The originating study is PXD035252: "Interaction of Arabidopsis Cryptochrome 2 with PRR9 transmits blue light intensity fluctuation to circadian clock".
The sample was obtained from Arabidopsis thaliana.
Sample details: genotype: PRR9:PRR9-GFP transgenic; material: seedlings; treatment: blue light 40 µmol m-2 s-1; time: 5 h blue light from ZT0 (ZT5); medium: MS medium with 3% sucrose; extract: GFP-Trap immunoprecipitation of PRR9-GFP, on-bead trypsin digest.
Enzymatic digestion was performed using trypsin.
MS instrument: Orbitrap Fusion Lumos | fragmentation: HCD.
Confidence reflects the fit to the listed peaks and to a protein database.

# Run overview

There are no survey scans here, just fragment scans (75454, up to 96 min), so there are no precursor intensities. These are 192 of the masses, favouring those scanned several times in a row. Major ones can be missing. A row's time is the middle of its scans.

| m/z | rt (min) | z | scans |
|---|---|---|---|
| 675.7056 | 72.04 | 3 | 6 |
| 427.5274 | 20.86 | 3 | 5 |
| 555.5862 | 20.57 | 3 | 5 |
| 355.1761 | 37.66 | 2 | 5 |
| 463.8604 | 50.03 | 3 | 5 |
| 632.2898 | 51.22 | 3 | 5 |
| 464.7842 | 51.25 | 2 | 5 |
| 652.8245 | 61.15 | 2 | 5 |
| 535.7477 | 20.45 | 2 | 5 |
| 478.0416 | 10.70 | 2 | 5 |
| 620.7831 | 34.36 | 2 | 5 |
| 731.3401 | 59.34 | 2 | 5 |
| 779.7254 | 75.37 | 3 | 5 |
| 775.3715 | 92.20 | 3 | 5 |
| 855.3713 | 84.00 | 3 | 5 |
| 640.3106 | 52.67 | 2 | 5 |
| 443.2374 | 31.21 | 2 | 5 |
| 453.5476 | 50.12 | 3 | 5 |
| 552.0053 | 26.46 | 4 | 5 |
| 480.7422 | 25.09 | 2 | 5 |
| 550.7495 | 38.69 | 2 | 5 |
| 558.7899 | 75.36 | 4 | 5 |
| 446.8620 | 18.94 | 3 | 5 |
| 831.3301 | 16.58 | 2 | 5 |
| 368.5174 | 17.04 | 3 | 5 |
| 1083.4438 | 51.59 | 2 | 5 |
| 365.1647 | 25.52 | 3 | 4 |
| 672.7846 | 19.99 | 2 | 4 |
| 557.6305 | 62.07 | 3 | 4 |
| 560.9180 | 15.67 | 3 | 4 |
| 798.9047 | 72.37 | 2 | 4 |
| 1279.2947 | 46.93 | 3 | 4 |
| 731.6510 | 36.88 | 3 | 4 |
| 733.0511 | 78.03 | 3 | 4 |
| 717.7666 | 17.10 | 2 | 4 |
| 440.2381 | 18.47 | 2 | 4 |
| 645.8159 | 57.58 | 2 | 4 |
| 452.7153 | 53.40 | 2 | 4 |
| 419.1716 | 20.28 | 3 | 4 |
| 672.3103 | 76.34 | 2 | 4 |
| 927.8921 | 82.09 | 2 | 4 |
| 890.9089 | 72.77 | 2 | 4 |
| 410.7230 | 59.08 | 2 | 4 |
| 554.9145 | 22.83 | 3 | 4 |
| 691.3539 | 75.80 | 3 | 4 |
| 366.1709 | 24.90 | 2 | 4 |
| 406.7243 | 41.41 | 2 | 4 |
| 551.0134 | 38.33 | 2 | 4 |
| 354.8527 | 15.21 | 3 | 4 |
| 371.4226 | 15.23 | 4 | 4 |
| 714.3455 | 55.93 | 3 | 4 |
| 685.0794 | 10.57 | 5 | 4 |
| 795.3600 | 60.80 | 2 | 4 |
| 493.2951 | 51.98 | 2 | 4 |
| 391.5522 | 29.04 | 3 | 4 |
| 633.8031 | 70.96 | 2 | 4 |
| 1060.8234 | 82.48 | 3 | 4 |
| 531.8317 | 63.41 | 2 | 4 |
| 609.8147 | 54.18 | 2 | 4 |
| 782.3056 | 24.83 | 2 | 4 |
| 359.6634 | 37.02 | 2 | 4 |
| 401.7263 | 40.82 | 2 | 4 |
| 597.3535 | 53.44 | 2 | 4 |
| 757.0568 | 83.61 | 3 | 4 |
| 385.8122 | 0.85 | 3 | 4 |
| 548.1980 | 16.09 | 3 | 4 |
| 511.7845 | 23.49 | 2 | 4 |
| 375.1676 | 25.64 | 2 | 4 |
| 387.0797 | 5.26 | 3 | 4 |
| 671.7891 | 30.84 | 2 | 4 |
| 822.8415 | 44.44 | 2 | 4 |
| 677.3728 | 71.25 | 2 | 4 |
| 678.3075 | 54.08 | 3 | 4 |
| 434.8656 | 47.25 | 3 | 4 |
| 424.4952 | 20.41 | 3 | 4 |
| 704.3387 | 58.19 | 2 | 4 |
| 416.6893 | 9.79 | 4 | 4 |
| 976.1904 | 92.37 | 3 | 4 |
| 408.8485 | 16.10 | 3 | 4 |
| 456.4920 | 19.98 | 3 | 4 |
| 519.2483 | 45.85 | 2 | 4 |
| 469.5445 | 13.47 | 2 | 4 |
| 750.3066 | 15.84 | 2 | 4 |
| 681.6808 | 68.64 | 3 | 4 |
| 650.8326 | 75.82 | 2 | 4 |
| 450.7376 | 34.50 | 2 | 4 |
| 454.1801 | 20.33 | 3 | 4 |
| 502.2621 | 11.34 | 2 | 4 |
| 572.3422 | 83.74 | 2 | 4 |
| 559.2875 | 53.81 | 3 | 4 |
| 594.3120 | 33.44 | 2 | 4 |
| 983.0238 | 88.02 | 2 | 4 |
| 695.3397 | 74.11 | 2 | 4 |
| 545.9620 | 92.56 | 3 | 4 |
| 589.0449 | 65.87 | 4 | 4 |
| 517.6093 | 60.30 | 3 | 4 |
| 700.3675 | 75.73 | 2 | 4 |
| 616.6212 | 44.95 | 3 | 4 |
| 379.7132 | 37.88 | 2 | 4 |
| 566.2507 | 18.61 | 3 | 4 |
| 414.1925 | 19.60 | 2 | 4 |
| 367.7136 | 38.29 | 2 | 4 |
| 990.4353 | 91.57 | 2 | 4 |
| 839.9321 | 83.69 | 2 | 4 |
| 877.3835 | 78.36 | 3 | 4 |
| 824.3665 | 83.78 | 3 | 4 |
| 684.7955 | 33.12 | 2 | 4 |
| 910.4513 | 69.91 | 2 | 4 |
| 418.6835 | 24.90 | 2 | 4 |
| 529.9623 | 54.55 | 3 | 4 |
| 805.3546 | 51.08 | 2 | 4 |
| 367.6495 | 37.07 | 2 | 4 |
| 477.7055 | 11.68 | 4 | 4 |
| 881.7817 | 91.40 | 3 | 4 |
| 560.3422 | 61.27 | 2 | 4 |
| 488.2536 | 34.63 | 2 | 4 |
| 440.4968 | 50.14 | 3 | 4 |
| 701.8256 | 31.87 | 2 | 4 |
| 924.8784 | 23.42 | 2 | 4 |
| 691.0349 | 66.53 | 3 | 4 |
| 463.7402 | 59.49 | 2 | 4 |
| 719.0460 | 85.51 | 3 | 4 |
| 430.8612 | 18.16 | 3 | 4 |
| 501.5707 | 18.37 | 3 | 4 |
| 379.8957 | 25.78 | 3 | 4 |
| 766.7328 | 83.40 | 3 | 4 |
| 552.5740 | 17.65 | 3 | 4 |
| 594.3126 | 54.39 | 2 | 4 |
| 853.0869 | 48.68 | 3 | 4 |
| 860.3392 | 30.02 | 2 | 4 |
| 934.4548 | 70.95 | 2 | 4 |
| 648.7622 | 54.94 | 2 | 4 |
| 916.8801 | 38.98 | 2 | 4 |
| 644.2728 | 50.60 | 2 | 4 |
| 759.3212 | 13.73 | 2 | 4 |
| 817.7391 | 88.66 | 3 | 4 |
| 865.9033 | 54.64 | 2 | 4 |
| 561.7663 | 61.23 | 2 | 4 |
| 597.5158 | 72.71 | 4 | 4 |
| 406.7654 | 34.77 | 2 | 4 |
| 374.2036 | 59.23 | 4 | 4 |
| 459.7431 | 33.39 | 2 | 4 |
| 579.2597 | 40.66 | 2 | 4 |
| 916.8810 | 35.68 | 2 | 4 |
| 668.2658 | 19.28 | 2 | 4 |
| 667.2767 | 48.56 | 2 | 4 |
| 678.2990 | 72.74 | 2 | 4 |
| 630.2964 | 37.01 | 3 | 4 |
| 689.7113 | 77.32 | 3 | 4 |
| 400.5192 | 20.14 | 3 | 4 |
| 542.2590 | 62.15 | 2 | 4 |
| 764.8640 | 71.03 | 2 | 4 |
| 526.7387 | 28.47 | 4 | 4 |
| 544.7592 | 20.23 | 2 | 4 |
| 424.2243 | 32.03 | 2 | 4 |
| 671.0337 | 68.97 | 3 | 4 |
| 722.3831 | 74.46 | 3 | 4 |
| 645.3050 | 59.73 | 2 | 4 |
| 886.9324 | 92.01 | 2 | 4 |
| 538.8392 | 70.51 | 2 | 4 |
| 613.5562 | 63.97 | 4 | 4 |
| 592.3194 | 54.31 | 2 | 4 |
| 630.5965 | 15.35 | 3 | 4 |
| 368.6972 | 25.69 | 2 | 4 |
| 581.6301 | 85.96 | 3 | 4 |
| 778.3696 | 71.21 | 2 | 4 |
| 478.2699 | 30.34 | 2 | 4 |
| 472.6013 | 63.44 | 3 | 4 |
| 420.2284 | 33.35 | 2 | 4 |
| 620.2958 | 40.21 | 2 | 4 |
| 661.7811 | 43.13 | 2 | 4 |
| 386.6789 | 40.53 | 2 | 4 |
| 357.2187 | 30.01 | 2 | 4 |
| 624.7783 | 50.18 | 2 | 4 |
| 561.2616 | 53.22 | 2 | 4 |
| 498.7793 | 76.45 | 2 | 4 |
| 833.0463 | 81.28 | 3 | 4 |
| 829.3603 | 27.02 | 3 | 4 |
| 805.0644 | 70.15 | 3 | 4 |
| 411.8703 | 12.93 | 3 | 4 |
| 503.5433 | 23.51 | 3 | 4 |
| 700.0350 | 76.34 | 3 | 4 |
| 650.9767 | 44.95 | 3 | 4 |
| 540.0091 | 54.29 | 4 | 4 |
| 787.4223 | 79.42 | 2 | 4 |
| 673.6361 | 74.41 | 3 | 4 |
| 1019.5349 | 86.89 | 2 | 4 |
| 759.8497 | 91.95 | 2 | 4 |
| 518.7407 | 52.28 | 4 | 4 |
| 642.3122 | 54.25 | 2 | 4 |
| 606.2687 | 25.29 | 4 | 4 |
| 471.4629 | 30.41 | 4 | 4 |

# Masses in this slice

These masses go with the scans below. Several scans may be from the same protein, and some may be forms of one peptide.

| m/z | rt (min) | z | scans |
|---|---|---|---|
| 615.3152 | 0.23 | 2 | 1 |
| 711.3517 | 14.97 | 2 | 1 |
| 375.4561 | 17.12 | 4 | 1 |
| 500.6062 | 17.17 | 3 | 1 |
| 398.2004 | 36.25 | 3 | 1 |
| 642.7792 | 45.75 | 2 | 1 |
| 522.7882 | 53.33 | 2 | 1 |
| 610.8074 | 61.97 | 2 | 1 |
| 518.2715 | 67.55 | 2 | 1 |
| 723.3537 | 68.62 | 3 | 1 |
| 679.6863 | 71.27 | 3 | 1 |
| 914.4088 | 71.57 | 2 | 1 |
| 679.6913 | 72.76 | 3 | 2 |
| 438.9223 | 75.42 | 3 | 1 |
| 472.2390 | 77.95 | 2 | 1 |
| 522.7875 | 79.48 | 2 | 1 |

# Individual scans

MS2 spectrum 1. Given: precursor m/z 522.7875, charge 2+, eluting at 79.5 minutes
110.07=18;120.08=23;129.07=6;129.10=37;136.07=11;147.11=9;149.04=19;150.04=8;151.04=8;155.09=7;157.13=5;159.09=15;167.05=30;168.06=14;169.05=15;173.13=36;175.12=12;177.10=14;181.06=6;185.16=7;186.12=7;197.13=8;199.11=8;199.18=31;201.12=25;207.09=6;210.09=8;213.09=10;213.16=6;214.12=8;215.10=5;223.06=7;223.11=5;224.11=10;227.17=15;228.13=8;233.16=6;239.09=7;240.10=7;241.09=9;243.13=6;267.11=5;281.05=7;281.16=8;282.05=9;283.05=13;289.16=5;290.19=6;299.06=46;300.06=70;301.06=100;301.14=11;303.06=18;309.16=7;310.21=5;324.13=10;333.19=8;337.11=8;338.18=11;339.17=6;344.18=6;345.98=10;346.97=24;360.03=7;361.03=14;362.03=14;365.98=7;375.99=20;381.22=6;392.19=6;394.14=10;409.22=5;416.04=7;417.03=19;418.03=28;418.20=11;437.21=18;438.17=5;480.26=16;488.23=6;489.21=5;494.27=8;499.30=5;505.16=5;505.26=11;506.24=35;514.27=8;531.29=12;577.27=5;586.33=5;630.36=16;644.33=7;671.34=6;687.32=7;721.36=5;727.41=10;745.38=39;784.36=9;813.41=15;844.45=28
Ranking:
1) SLVDVLENR	90%
From: non-specific serine/threonine protein kinase (C24_LOCUS9561, A0A5S9X3M0)
Matched peaks:
* 175.12 = y1 +R
* 289.16 = y2 +N
* 418.20 = y3 +E
* 531.29 = y4 +L
* 630.36 = y5 +V
* 745.38 = y6 +D
* 844.45 = y7 +V
* 201.12 = b2 +SL
* 173.13 = a2

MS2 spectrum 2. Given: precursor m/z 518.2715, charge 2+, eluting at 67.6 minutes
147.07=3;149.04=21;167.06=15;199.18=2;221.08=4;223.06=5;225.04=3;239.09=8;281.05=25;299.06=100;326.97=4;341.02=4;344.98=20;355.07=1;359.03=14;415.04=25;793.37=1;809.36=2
Ranking:
1) LLEDVDFGK	60%
From: Probable inactive ATP-dependent zinc metalloprotease FTSHI 5, chloroplastic (FTSHI5, F4J3N2), if the peptide is right
Matched peaks:
* 809.36 = y7
* 199.18 = a2

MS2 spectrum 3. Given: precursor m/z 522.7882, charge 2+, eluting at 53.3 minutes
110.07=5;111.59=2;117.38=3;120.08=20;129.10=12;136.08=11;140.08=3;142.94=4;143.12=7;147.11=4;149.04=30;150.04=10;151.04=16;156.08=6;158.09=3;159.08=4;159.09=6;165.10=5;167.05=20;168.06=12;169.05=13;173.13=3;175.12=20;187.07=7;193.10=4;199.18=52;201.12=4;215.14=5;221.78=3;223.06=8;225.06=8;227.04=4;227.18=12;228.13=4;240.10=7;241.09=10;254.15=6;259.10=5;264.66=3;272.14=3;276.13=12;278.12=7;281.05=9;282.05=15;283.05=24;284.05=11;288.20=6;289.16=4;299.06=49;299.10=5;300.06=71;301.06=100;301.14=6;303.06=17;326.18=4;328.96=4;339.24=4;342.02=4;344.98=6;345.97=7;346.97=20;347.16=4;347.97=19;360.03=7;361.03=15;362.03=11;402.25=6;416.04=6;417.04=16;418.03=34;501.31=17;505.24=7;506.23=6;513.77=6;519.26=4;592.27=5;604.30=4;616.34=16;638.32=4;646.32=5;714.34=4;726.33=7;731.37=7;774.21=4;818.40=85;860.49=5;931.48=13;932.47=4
Ranking:
1) LLSDDVINR	99%
From: General transcription and DNA repair factor IIH helicase/translocase subunit XPB1 (XPB1, Q38861) (or a close relative)
Matched peaks:
* 175.12 = y1 +R
* 289.16 = y2 +N
* 402.25 = y3 +I
* 501.31 = y4 +V
* 616.34 = y5 +D
* 731.37 = y6 +D
* 818.40 = y7 +S
* 931.48 = y8 +L
* 227.18 = b2 +LL
* 158.09 = y1-NH3
* 272.14 = y2-NH3
* 714.34 = y6-NH3
* 199.18 = a2

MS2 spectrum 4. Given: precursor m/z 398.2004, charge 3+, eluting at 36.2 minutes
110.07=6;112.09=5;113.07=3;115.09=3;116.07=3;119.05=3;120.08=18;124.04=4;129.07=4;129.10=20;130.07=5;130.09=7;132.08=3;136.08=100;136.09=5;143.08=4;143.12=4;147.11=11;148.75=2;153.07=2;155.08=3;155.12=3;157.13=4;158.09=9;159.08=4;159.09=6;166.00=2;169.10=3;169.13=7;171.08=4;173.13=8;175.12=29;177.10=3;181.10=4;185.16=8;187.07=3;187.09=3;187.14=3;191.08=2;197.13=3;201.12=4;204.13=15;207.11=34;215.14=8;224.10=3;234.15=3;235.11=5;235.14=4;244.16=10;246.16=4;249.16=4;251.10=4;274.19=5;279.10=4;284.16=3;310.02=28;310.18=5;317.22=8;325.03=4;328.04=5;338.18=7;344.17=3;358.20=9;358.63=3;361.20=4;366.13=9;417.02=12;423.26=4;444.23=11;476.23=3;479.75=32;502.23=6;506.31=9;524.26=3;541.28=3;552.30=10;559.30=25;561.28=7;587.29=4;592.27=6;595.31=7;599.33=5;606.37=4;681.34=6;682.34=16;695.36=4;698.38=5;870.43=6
Ranking:
1) AYAGDRPTWR	99%
From: Thioredoxin-like protein Clot (At5g42850, Q9FMN4)
Matched peaks:
* 175.12 = y1 +R
* 361.20 = y2 +W
* 559.30 = y4 +PT
* 358.20 = y5^2 +R
* 444.23 = y7^2 +GD
* 479.75 = y8^2 +A
* 561.28 = y9^2 +Y
* 235.11 = b2 +AY
* 158.09 = y1-NH3
* 344.17 = y2-NH3
* 541.28 = y4-H2O
* 870.43 = y7-NH3
* 207.11 = a2
* 129.07 = int(AG)
* 112.09 = immonium R-NH3
* 136.08 = immonium Y
* 159.09 = immonium W

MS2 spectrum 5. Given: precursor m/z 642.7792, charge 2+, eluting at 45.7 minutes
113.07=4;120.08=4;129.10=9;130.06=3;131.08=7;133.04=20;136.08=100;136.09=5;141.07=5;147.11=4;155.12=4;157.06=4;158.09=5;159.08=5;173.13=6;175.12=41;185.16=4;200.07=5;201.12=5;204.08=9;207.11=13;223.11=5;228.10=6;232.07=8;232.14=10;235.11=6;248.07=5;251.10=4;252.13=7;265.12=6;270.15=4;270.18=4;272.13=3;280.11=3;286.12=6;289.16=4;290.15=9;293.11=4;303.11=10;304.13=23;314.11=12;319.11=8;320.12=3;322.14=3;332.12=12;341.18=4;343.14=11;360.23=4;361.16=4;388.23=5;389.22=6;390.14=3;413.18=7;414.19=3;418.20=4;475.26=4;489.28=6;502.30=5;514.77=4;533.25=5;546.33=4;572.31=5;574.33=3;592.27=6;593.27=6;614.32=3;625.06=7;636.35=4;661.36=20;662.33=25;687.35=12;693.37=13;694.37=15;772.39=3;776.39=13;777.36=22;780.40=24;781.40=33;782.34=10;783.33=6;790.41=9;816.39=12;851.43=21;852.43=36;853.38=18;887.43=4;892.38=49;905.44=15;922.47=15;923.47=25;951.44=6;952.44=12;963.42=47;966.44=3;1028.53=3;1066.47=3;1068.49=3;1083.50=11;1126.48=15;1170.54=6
Ranking:
1) GTYADDC[Carbamidomethyl]LVDR	99%
From: At2g46230/T3F17.12 (At2g46230, O82346)
Matched peaks:
* 175.12 = y1 +R
* 290.15 = y2 +D
* 389.22 = y3 +V
* 502.30 = y4 +L
* 662.33 = y5 +C[Carbamidomethyl]
* 777.36 = y6 +D
* 892.38 = y7 +D
* 963.42 = y8 +A
* 1126.48 = y9 +Y
* 159.08 = b2 +GT
* 322.14 = b3 +Y
* 158.09 = y1-NH3
* 272.13 = y2-H2O
* 141.07 = b2-H2O
* 304.13 = b3-H2O
* 131.08 = a2
* 133.04 = immonium C(cam)
* 136.08 = immonium Y

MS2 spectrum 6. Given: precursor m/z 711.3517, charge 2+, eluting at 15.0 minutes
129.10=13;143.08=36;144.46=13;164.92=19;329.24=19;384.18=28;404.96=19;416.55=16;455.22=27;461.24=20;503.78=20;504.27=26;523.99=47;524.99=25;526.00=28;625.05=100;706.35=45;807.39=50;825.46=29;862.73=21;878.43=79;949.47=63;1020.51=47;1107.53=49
Ranking:
1) AAATSAAATSASGTQR	99%
From: non-specific serine/threonine protein kinase (C24_LOCUS9561, A0A5S9X3M0)
Matched peaks:
* 461.24 = y4
* 706.35 = y7 +SAS
* 807.39 = y8 +T
* 878.43 = y9 +A
* 949.47 = y10 +A
* 1020.51 = y11 +A
* 1107.53 = y12 +S
* 143.08 = b2 +AA
* 384.18 = b5-H2O
* 455.22 = b6-H2O

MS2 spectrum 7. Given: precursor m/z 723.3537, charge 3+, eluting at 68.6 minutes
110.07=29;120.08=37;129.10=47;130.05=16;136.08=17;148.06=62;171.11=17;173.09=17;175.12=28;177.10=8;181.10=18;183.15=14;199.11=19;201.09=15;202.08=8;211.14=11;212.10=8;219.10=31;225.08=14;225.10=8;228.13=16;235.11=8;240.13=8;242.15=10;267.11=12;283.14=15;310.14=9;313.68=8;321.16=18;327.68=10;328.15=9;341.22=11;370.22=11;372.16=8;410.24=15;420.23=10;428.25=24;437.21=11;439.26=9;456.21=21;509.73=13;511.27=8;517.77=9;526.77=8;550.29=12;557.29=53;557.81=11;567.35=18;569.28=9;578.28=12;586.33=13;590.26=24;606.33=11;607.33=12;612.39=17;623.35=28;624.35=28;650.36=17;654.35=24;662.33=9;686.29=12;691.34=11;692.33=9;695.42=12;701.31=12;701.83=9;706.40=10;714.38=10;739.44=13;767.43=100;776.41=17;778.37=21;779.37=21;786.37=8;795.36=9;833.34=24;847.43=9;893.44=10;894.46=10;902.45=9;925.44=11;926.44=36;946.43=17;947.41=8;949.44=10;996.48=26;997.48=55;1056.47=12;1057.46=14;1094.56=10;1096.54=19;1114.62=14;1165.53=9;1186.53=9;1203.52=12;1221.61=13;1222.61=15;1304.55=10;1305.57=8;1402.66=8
Ranking:
1) AEKVEPLPTEQLNEHSFAE	99%
From: Similarity to ribosomal protein 30S subunit (Q9FLV3)
Matched peaks:
* 148.06 = y1 +E
* 219.10 = y2 +A
* 590.26 = y5 +HSF
* 833.34 = y7 +NE
* 946.43 = y8 +L
* 1203.52 = y10 +EQ
* 701.31 = y12^2 +PT
* 201.09 = b2 +AE
* 428.25 = b4 +KV
* 557.29 = b5 +E
* 654.35 = b6 +P
* 327.68 = b6^2
* 767.43 = b7 +L
* 1094.56 = b10 +PTE
* 130.05 = y1-H2O
* 1056.47 = y9-H2O
* 1057.46 = y9-NH3
* 410.24 = b4-H2O
* 893.44 = b16-NH3^2
* 173.09 = a2
* 310.14 = int(PTE-H2O)
* 328.15 = int(PTE)
* 372.16 = int(HSF)
* 439.26 = int(VEPL)
* 456.21 = int(PTEQ)
* 110.07 = immonium H
* 120.08 = immonium F
Likely interfering peptide: GSGFVAFSAASEASR, 2+, precursor 722.35. Ions: y1 175.12, b3 202.08, y7 691.34, y8 778.37, y9 925.44, y10 996.48

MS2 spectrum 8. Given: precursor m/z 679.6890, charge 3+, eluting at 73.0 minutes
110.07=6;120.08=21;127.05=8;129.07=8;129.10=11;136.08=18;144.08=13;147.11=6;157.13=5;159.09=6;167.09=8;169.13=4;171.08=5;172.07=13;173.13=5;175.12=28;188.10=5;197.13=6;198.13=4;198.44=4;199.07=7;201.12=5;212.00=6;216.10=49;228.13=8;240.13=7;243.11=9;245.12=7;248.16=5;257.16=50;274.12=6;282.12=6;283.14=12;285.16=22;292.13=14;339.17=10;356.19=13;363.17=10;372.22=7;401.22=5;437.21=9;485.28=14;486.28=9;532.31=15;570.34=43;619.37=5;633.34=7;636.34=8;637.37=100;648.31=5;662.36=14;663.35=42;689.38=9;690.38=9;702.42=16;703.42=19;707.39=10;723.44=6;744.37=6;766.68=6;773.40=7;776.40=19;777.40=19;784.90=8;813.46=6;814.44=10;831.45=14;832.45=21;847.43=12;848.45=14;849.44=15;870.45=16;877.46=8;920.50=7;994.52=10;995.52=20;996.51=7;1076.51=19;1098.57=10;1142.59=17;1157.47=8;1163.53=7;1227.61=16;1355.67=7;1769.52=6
Ranking:
1) [Carbamidomethyl]-NIAIGGVQEEVYHPNALR	90%
From: Aquaporin TIP1-2 (TIP1-2, Q41963)
Matched peaks:
* 175.12 = y1 +R
* 570.34 = y5
* 707.39 = y6 +H
* 870.45 = y7 +Y
* 1098.57 = y9 +EV
* 1227.61 = y10 +E
* 1355.67 = y11 +Q
* 784.90 = y14^2 +GGV
* 172.07 = b1 +[Carbamidomethyl]-N
* 285.16 = b2 +I
* 356.19 = b3 +A
* 690.38 = y6-NH3
* 339.17 = b3-NH3
* 144.08 = a1
* 257.16 = a2
* 228.13 = int(IGG)
* 110.07 = immonium H
* 136.08 = immonium Y

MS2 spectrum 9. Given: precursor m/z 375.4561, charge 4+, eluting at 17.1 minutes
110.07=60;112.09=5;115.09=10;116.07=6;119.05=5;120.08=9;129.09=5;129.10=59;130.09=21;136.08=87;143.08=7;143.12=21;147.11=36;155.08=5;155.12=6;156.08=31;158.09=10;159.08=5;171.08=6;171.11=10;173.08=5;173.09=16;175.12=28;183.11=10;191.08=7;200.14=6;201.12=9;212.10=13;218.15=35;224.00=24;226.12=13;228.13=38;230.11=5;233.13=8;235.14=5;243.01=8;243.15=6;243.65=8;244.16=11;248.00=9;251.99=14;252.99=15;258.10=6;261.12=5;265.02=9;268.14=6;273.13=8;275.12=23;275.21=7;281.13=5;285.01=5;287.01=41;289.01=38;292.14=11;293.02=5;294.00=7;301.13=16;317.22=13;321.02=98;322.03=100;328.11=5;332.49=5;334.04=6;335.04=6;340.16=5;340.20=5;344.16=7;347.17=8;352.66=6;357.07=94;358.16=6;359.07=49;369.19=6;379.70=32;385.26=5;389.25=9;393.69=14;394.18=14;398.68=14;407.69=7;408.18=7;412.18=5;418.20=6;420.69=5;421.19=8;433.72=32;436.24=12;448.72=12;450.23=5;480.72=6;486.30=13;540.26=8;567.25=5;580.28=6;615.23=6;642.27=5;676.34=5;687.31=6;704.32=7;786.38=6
Ranking:
1) HYKEEVLNPNKK	99%
From: At2g46230/T3F17.12 (At2g46230, O82346)
Matched peaks:
* 147.11 = y1 +K
* 275.21 = y2 +K
* 389.25 = y3 +N
* 486.30 = y4 +P
* 243.65 = y4^2
* 301.13 = b2 +HY
* 687.31 = b5 +KEE
* 344.16 = b5^2
* 786.38 = b6 +V
* 393.69 = b6^2
* 450.23 = b7^2 +L
* 129.10 = y1-H2O
* 130.09 = y1-NH3
* 235.14 = y4-NH3^2
* 540.26 = b4-H2O
* 273.13 = a2
* 340.20 = int(PNK)
* 110.07 = immonium H
* 136.08 = immonium Y

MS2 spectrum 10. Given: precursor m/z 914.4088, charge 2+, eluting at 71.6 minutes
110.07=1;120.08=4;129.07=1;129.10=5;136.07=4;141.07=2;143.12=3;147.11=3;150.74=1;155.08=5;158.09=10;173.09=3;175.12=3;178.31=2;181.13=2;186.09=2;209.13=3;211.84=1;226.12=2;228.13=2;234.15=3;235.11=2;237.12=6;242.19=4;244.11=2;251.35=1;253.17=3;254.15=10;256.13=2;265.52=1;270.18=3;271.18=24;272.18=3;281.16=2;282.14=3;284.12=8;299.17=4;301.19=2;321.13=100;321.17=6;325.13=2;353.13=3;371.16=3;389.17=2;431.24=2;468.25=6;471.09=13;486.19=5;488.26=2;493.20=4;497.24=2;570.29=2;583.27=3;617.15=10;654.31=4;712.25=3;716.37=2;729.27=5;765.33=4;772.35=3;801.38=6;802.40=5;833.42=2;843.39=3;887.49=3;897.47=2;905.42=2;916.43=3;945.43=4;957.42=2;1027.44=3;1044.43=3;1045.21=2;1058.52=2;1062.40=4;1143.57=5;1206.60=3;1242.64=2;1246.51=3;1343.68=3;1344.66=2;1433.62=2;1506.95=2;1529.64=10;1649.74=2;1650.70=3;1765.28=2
Ranking:
1) [Carbamidomethyl]-QLPGESDQDFADFSSK	90%
From: Chloroplast stem-loop binding protein of 41 kDa b, chloroplastic (CSP41B, Q9SA52)
Matched peaks:
* 147.11 = y1 +K
* 234.15 = y2 +S
* 321.17 = y3 +S
* 468.25 = y4 +F
* 583.27 = y5 +D
* 654.31 = y6 +A
* 801.38 = y7 +F
* 1246.51 = y11
* 1529.64 = y14 +PGE
* 186.09 = b1 +[Carbamidomethyl]-Q
* 299.17 = b2 +L
* 1027.44 = b9
* 129.10 = y1-H2O
* 281.16 = b2-H2O
* 282.14 = b2-NH3
* 158.09 = a1
* 271.18 = a2
* 284.12 = int(PGE)
* 371.16 = int(PGES)
* 486.19 = int(PGESD)
* 120.08 = immonium F

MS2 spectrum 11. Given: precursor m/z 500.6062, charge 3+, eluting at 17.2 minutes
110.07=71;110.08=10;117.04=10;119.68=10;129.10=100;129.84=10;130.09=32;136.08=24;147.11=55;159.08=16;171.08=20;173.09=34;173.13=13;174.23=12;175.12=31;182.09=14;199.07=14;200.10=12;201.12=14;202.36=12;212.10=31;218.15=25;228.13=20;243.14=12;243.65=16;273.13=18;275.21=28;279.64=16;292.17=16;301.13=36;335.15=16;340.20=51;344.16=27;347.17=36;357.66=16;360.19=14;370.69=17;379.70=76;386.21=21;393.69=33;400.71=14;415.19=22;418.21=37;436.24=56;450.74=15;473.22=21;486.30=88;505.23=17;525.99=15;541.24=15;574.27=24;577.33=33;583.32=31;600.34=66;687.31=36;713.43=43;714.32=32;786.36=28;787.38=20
Ranking:
1) HYKEEVLNPNKK at M+1	99%
From: At2g46230/T3F17.12 (At2g46230, O82346)
Matched peaks:
* 147.11 = y1 +K
* 275.21 = y2 +K
* 486.30 = y4 +PN
* 243.65 = y4^2
* 600.34 = y5 +N
* 713.43 = y6 +L
* 301.13 = b2 +HY
* 279.64 = b4^2 +KE
* 687.31 = b5 +E
* 344.16 = b5^2
* 393.69 = b6^2 +V
* 129.10 = y1-H2O
* 130.09 = y1-NH3
* 583.32 = y5-NH3
* 292.17 = y5-NH3^2
* 541.24 = b4-NH3
* 335.15 = b5-H2O^2
* 273.13 = a2
* 212.10 = int(NP)
* 228.13 = int(LN)
* 340.20 = int(PNK)
* 110.07 = immonium H
* 136.08 = immonium Y

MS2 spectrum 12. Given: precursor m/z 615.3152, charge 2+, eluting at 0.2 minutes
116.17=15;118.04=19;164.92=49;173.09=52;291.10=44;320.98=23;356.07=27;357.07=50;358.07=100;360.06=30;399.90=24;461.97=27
Ranking: not identified

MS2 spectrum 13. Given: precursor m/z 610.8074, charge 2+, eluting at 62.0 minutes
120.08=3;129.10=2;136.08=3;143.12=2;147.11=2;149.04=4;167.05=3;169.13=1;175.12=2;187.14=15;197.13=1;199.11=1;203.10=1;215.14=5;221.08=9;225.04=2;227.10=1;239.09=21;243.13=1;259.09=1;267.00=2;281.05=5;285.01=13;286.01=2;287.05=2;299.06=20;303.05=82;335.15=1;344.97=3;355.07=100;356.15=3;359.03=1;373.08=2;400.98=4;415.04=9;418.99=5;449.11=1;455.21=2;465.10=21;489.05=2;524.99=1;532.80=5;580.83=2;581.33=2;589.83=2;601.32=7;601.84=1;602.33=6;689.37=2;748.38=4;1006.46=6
Ranking:
1) TLEEFPEEVK	90%
From: Thioredoxin-like protein Clot (At5g42850, Q9FMN4)
Matched peaks:
* 147.11 = y1 +K
* 601.32 = y5
* 748.38 = y6 +F
* 1006.46 = y8 +EE
* 215.14 = b2 +TL
* 129.10 = y1-H2O
* 197.13 = b2-H2O
* 455.21 = b4-H2O
* 187.14 = a2
* 120.08 = immonium F

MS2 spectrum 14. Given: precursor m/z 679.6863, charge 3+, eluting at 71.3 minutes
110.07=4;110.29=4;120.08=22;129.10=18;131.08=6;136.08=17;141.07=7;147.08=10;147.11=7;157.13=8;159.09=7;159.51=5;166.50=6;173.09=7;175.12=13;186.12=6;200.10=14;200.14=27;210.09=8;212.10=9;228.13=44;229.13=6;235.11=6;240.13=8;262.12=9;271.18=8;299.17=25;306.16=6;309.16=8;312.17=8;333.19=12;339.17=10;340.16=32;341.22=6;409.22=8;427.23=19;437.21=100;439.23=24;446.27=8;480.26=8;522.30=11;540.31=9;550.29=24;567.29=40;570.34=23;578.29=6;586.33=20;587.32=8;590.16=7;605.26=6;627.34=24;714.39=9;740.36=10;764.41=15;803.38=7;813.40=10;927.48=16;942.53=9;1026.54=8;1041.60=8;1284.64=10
Ranking:
1) NIAIGGVQEEVYH[Carbamidomethyl]PNALR	90%
From: Aquaporin TIP1-2 (TIP1-2, Q41963)
Matched peaks:
* 175.12 = y1 +R
* 570.34 = y5
* 764.41 = y6 +H[Carbamidomethyl]
* 927.48 = y7 +Y
* 1026.54 = y8 +V
* 578.29 = y9^2 +E
* 1284.64 = y10 +E
* 813.40 = y14^2
* 228.13 = b2 +NI
* 299.17 = b3 +A
* 200.14 = a2
* 271.18 = a3
* 110.07 = immonium H
* 136.08 = immonium Y

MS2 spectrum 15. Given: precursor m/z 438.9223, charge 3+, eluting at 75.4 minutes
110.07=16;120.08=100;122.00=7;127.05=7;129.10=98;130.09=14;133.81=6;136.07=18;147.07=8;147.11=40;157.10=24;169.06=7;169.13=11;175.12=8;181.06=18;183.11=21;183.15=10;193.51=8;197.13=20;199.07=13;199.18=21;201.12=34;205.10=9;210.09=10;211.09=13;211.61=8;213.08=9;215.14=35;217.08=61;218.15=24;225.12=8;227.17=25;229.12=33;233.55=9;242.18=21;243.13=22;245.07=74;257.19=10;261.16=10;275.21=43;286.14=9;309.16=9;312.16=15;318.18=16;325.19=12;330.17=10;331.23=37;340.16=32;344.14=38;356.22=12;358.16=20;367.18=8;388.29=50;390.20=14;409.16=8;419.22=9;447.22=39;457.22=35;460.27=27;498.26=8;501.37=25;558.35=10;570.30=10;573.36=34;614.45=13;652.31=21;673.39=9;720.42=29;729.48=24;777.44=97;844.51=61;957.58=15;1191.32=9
Ranking:
1) IDEIDDIILKK	99%
From: Probable inactive ATP-dependent zinc metalloprotease FTSHI 5, chloroplastic (FTSHI5, F4J3N2)
Matched peaks:
* 147.11 = y1 +K
* 275.21 = y2 +K
* 388.29 = y3 +L
* 501.37 = y4 +I
* 614.45 = y5 +I
* 729.48 = y6 +D
* 844.51 = y7 +D
* 229.12 = b2 +ID
* 358.16 = b3 +E
* 129.10 = y1-H2O
* 130.09 = y1-NH3
* 257.19 = y2-H2O
* 201.12 = a2
* 330.17 = a3
* 344.14 = int(IDD)
* 457.22 = int(IDDI)
Likely interfering peptide: VGFLEIAK, 2+, precursor 438.76. Ions: b2 157.10, y2 218.15, y3 331.23, y4 460.27, y5 573.36, y6 720.42, y7 777.44

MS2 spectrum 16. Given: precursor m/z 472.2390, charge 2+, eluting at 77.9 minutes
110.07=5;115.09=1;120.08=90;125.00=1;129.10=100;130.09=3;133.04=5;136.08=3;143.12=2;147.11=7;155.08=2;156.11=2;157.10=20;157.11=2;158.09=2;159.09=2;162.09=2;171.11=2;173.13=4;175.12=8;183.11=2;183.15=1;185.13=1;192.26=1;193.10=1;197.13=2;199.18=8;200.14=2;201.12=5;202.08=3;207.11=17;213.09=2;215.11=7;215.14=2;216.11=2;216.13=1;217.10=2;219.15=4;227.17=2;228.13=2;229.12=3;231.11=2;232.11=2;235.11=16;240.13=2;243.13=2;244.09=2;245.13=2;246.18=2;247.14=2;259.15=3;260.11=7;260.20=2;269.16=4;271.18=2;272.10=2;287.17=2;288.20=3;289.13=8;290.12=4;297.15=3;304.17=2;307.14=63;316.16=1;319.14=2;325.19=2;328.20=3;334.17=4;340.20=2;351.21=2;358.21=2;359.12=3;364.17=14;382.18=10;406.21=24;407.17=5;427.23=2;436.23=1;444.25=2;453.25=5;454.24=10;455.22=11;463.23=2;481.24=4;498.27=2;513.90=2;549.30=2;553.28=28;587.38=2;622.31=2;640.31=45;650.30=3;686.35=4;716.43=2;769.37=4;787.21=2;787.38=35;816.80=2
Ranking:
1) GVFSFVC[Carbamidomethyl]K	99%
From: Large ribosomal subunit protein P3y (RPP3B, Q9LVC9)
Matched peaks:
* 147.11 = y1 +K
* 307.14 = y2 +C[Carbamidomethyl]
* 406.21 = y3 +V
* 553.28 = y4 +F
* 640.31 = y5 +S
* 787.38 = y6 +F
* 157.10 = b2 +GV
* 304.17 = b3 +F
* 130.09 = y1-NH3
* 289.13 = y2-H2O
* 290.12 = y2-NH3
* 769.37 = y6-H2O
* 129.10 = a2
* 463.23 = precursor-H2O^2
* 207.11 = int(FS-CO)
* 217.10 = int(FS-H2O)
* 219.15 = int(VF-CO)
* 232.11 = int(VC[Carbamidomethyl]-CO)
* 235.11 = int(FS)
* 247.14 = int(VF)
* 260.11 = int(VC[Carbamidomethyl])
* 316.16 = int(VFS-H2O)
* 334.17 = int(VFS)
* 364.17 = int(FSF-H2O)
* 382.18 = int(FSF)
* 407.17 = int(FVC[Carbamidomethyl])
* 481.24 = int(VFSF)
* 120.08 = immonium F
* 133.04 = immonium C(cam)

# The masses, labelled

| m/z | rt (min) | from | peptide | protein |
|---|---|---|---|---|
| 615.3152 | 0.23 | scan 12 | unknown | - |
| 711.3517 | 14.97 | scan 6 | AAATSAAATSASGTQR | non-specific serine/threonine protein kinase (A0A5S9X3M0) |
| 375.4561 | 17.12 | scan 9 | HYKEEVLNPNKK | At2g46230/T3F17.12 (O82346) |
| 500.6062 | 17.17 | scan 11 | HYKEEVLNPNKK at M+1 | At2g46230/T3F17.12 (O82346) |
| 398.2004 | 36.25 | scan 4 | AYAGDRPTWR | At5g42850 |
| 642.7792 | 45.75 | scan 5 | GTYADDC[Carbamidomethyl]LVDR | At2g46230/T3F17.12 (O82346) |
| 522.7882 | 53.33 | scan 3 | LLSDDVINR | XPB1 (or a close relative) |
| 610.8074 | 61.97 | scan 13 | TLEEFPEEVK | At5g42850 |
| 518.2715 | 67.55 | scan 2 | LLEDVDFGK (uncertain) | FTSHI5, if the peptide is right |
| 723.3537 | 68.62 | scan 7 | AEKVEPLPTEQLNEHSFAE | Similarity to ribosomal protein 30S subunit (Q9FLV3) |
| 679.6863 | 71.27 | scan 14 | NIAIGGVQEEVYH[Carbamidomethyl]PNALR | TIP1-2 |
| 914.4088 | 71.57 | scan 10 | [Carbamidomethyl]-QLPGESDQDFADFSSK | CSP41B |
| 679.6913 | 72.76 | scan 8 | [Carbamidomethyl]-NIAIGGVQEEVYHPNALR | TIP1-2 |
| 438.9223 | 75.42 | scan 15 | IDEIDDIILKK | FTSHI5 |
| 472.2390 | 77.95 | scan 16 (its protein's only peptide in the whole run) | GVFSFVC[Carbamidomethyl]K | RPP3B (rests on one peptide) |
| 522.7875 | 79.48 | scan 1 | SLVDVLENR | non-specific serine/threonine protein kinase (A0A5S9X3M0) |

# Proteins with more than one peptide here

- Scans 1 and 6: 2 peptides of non-specific serine/threonine protein kinase (C24_LOCUS9561, A0A5S9X3M0). These scans cover residues 127-135 and 636-651 of its 683 residues.
- Scans 4 and 13: 2 peptides of Thioredoxin-like protein Clot (At5g42850, Q9FMN4). These scans cover residues 61-70 and 74-83 of its 134 residues.
- Scans 5, 9 and 11: 2 peptides of At2g46230/T3F17.12 (At2g46230, O82346). These scans cover residues 24-35 and 134-144 of its 196 residues.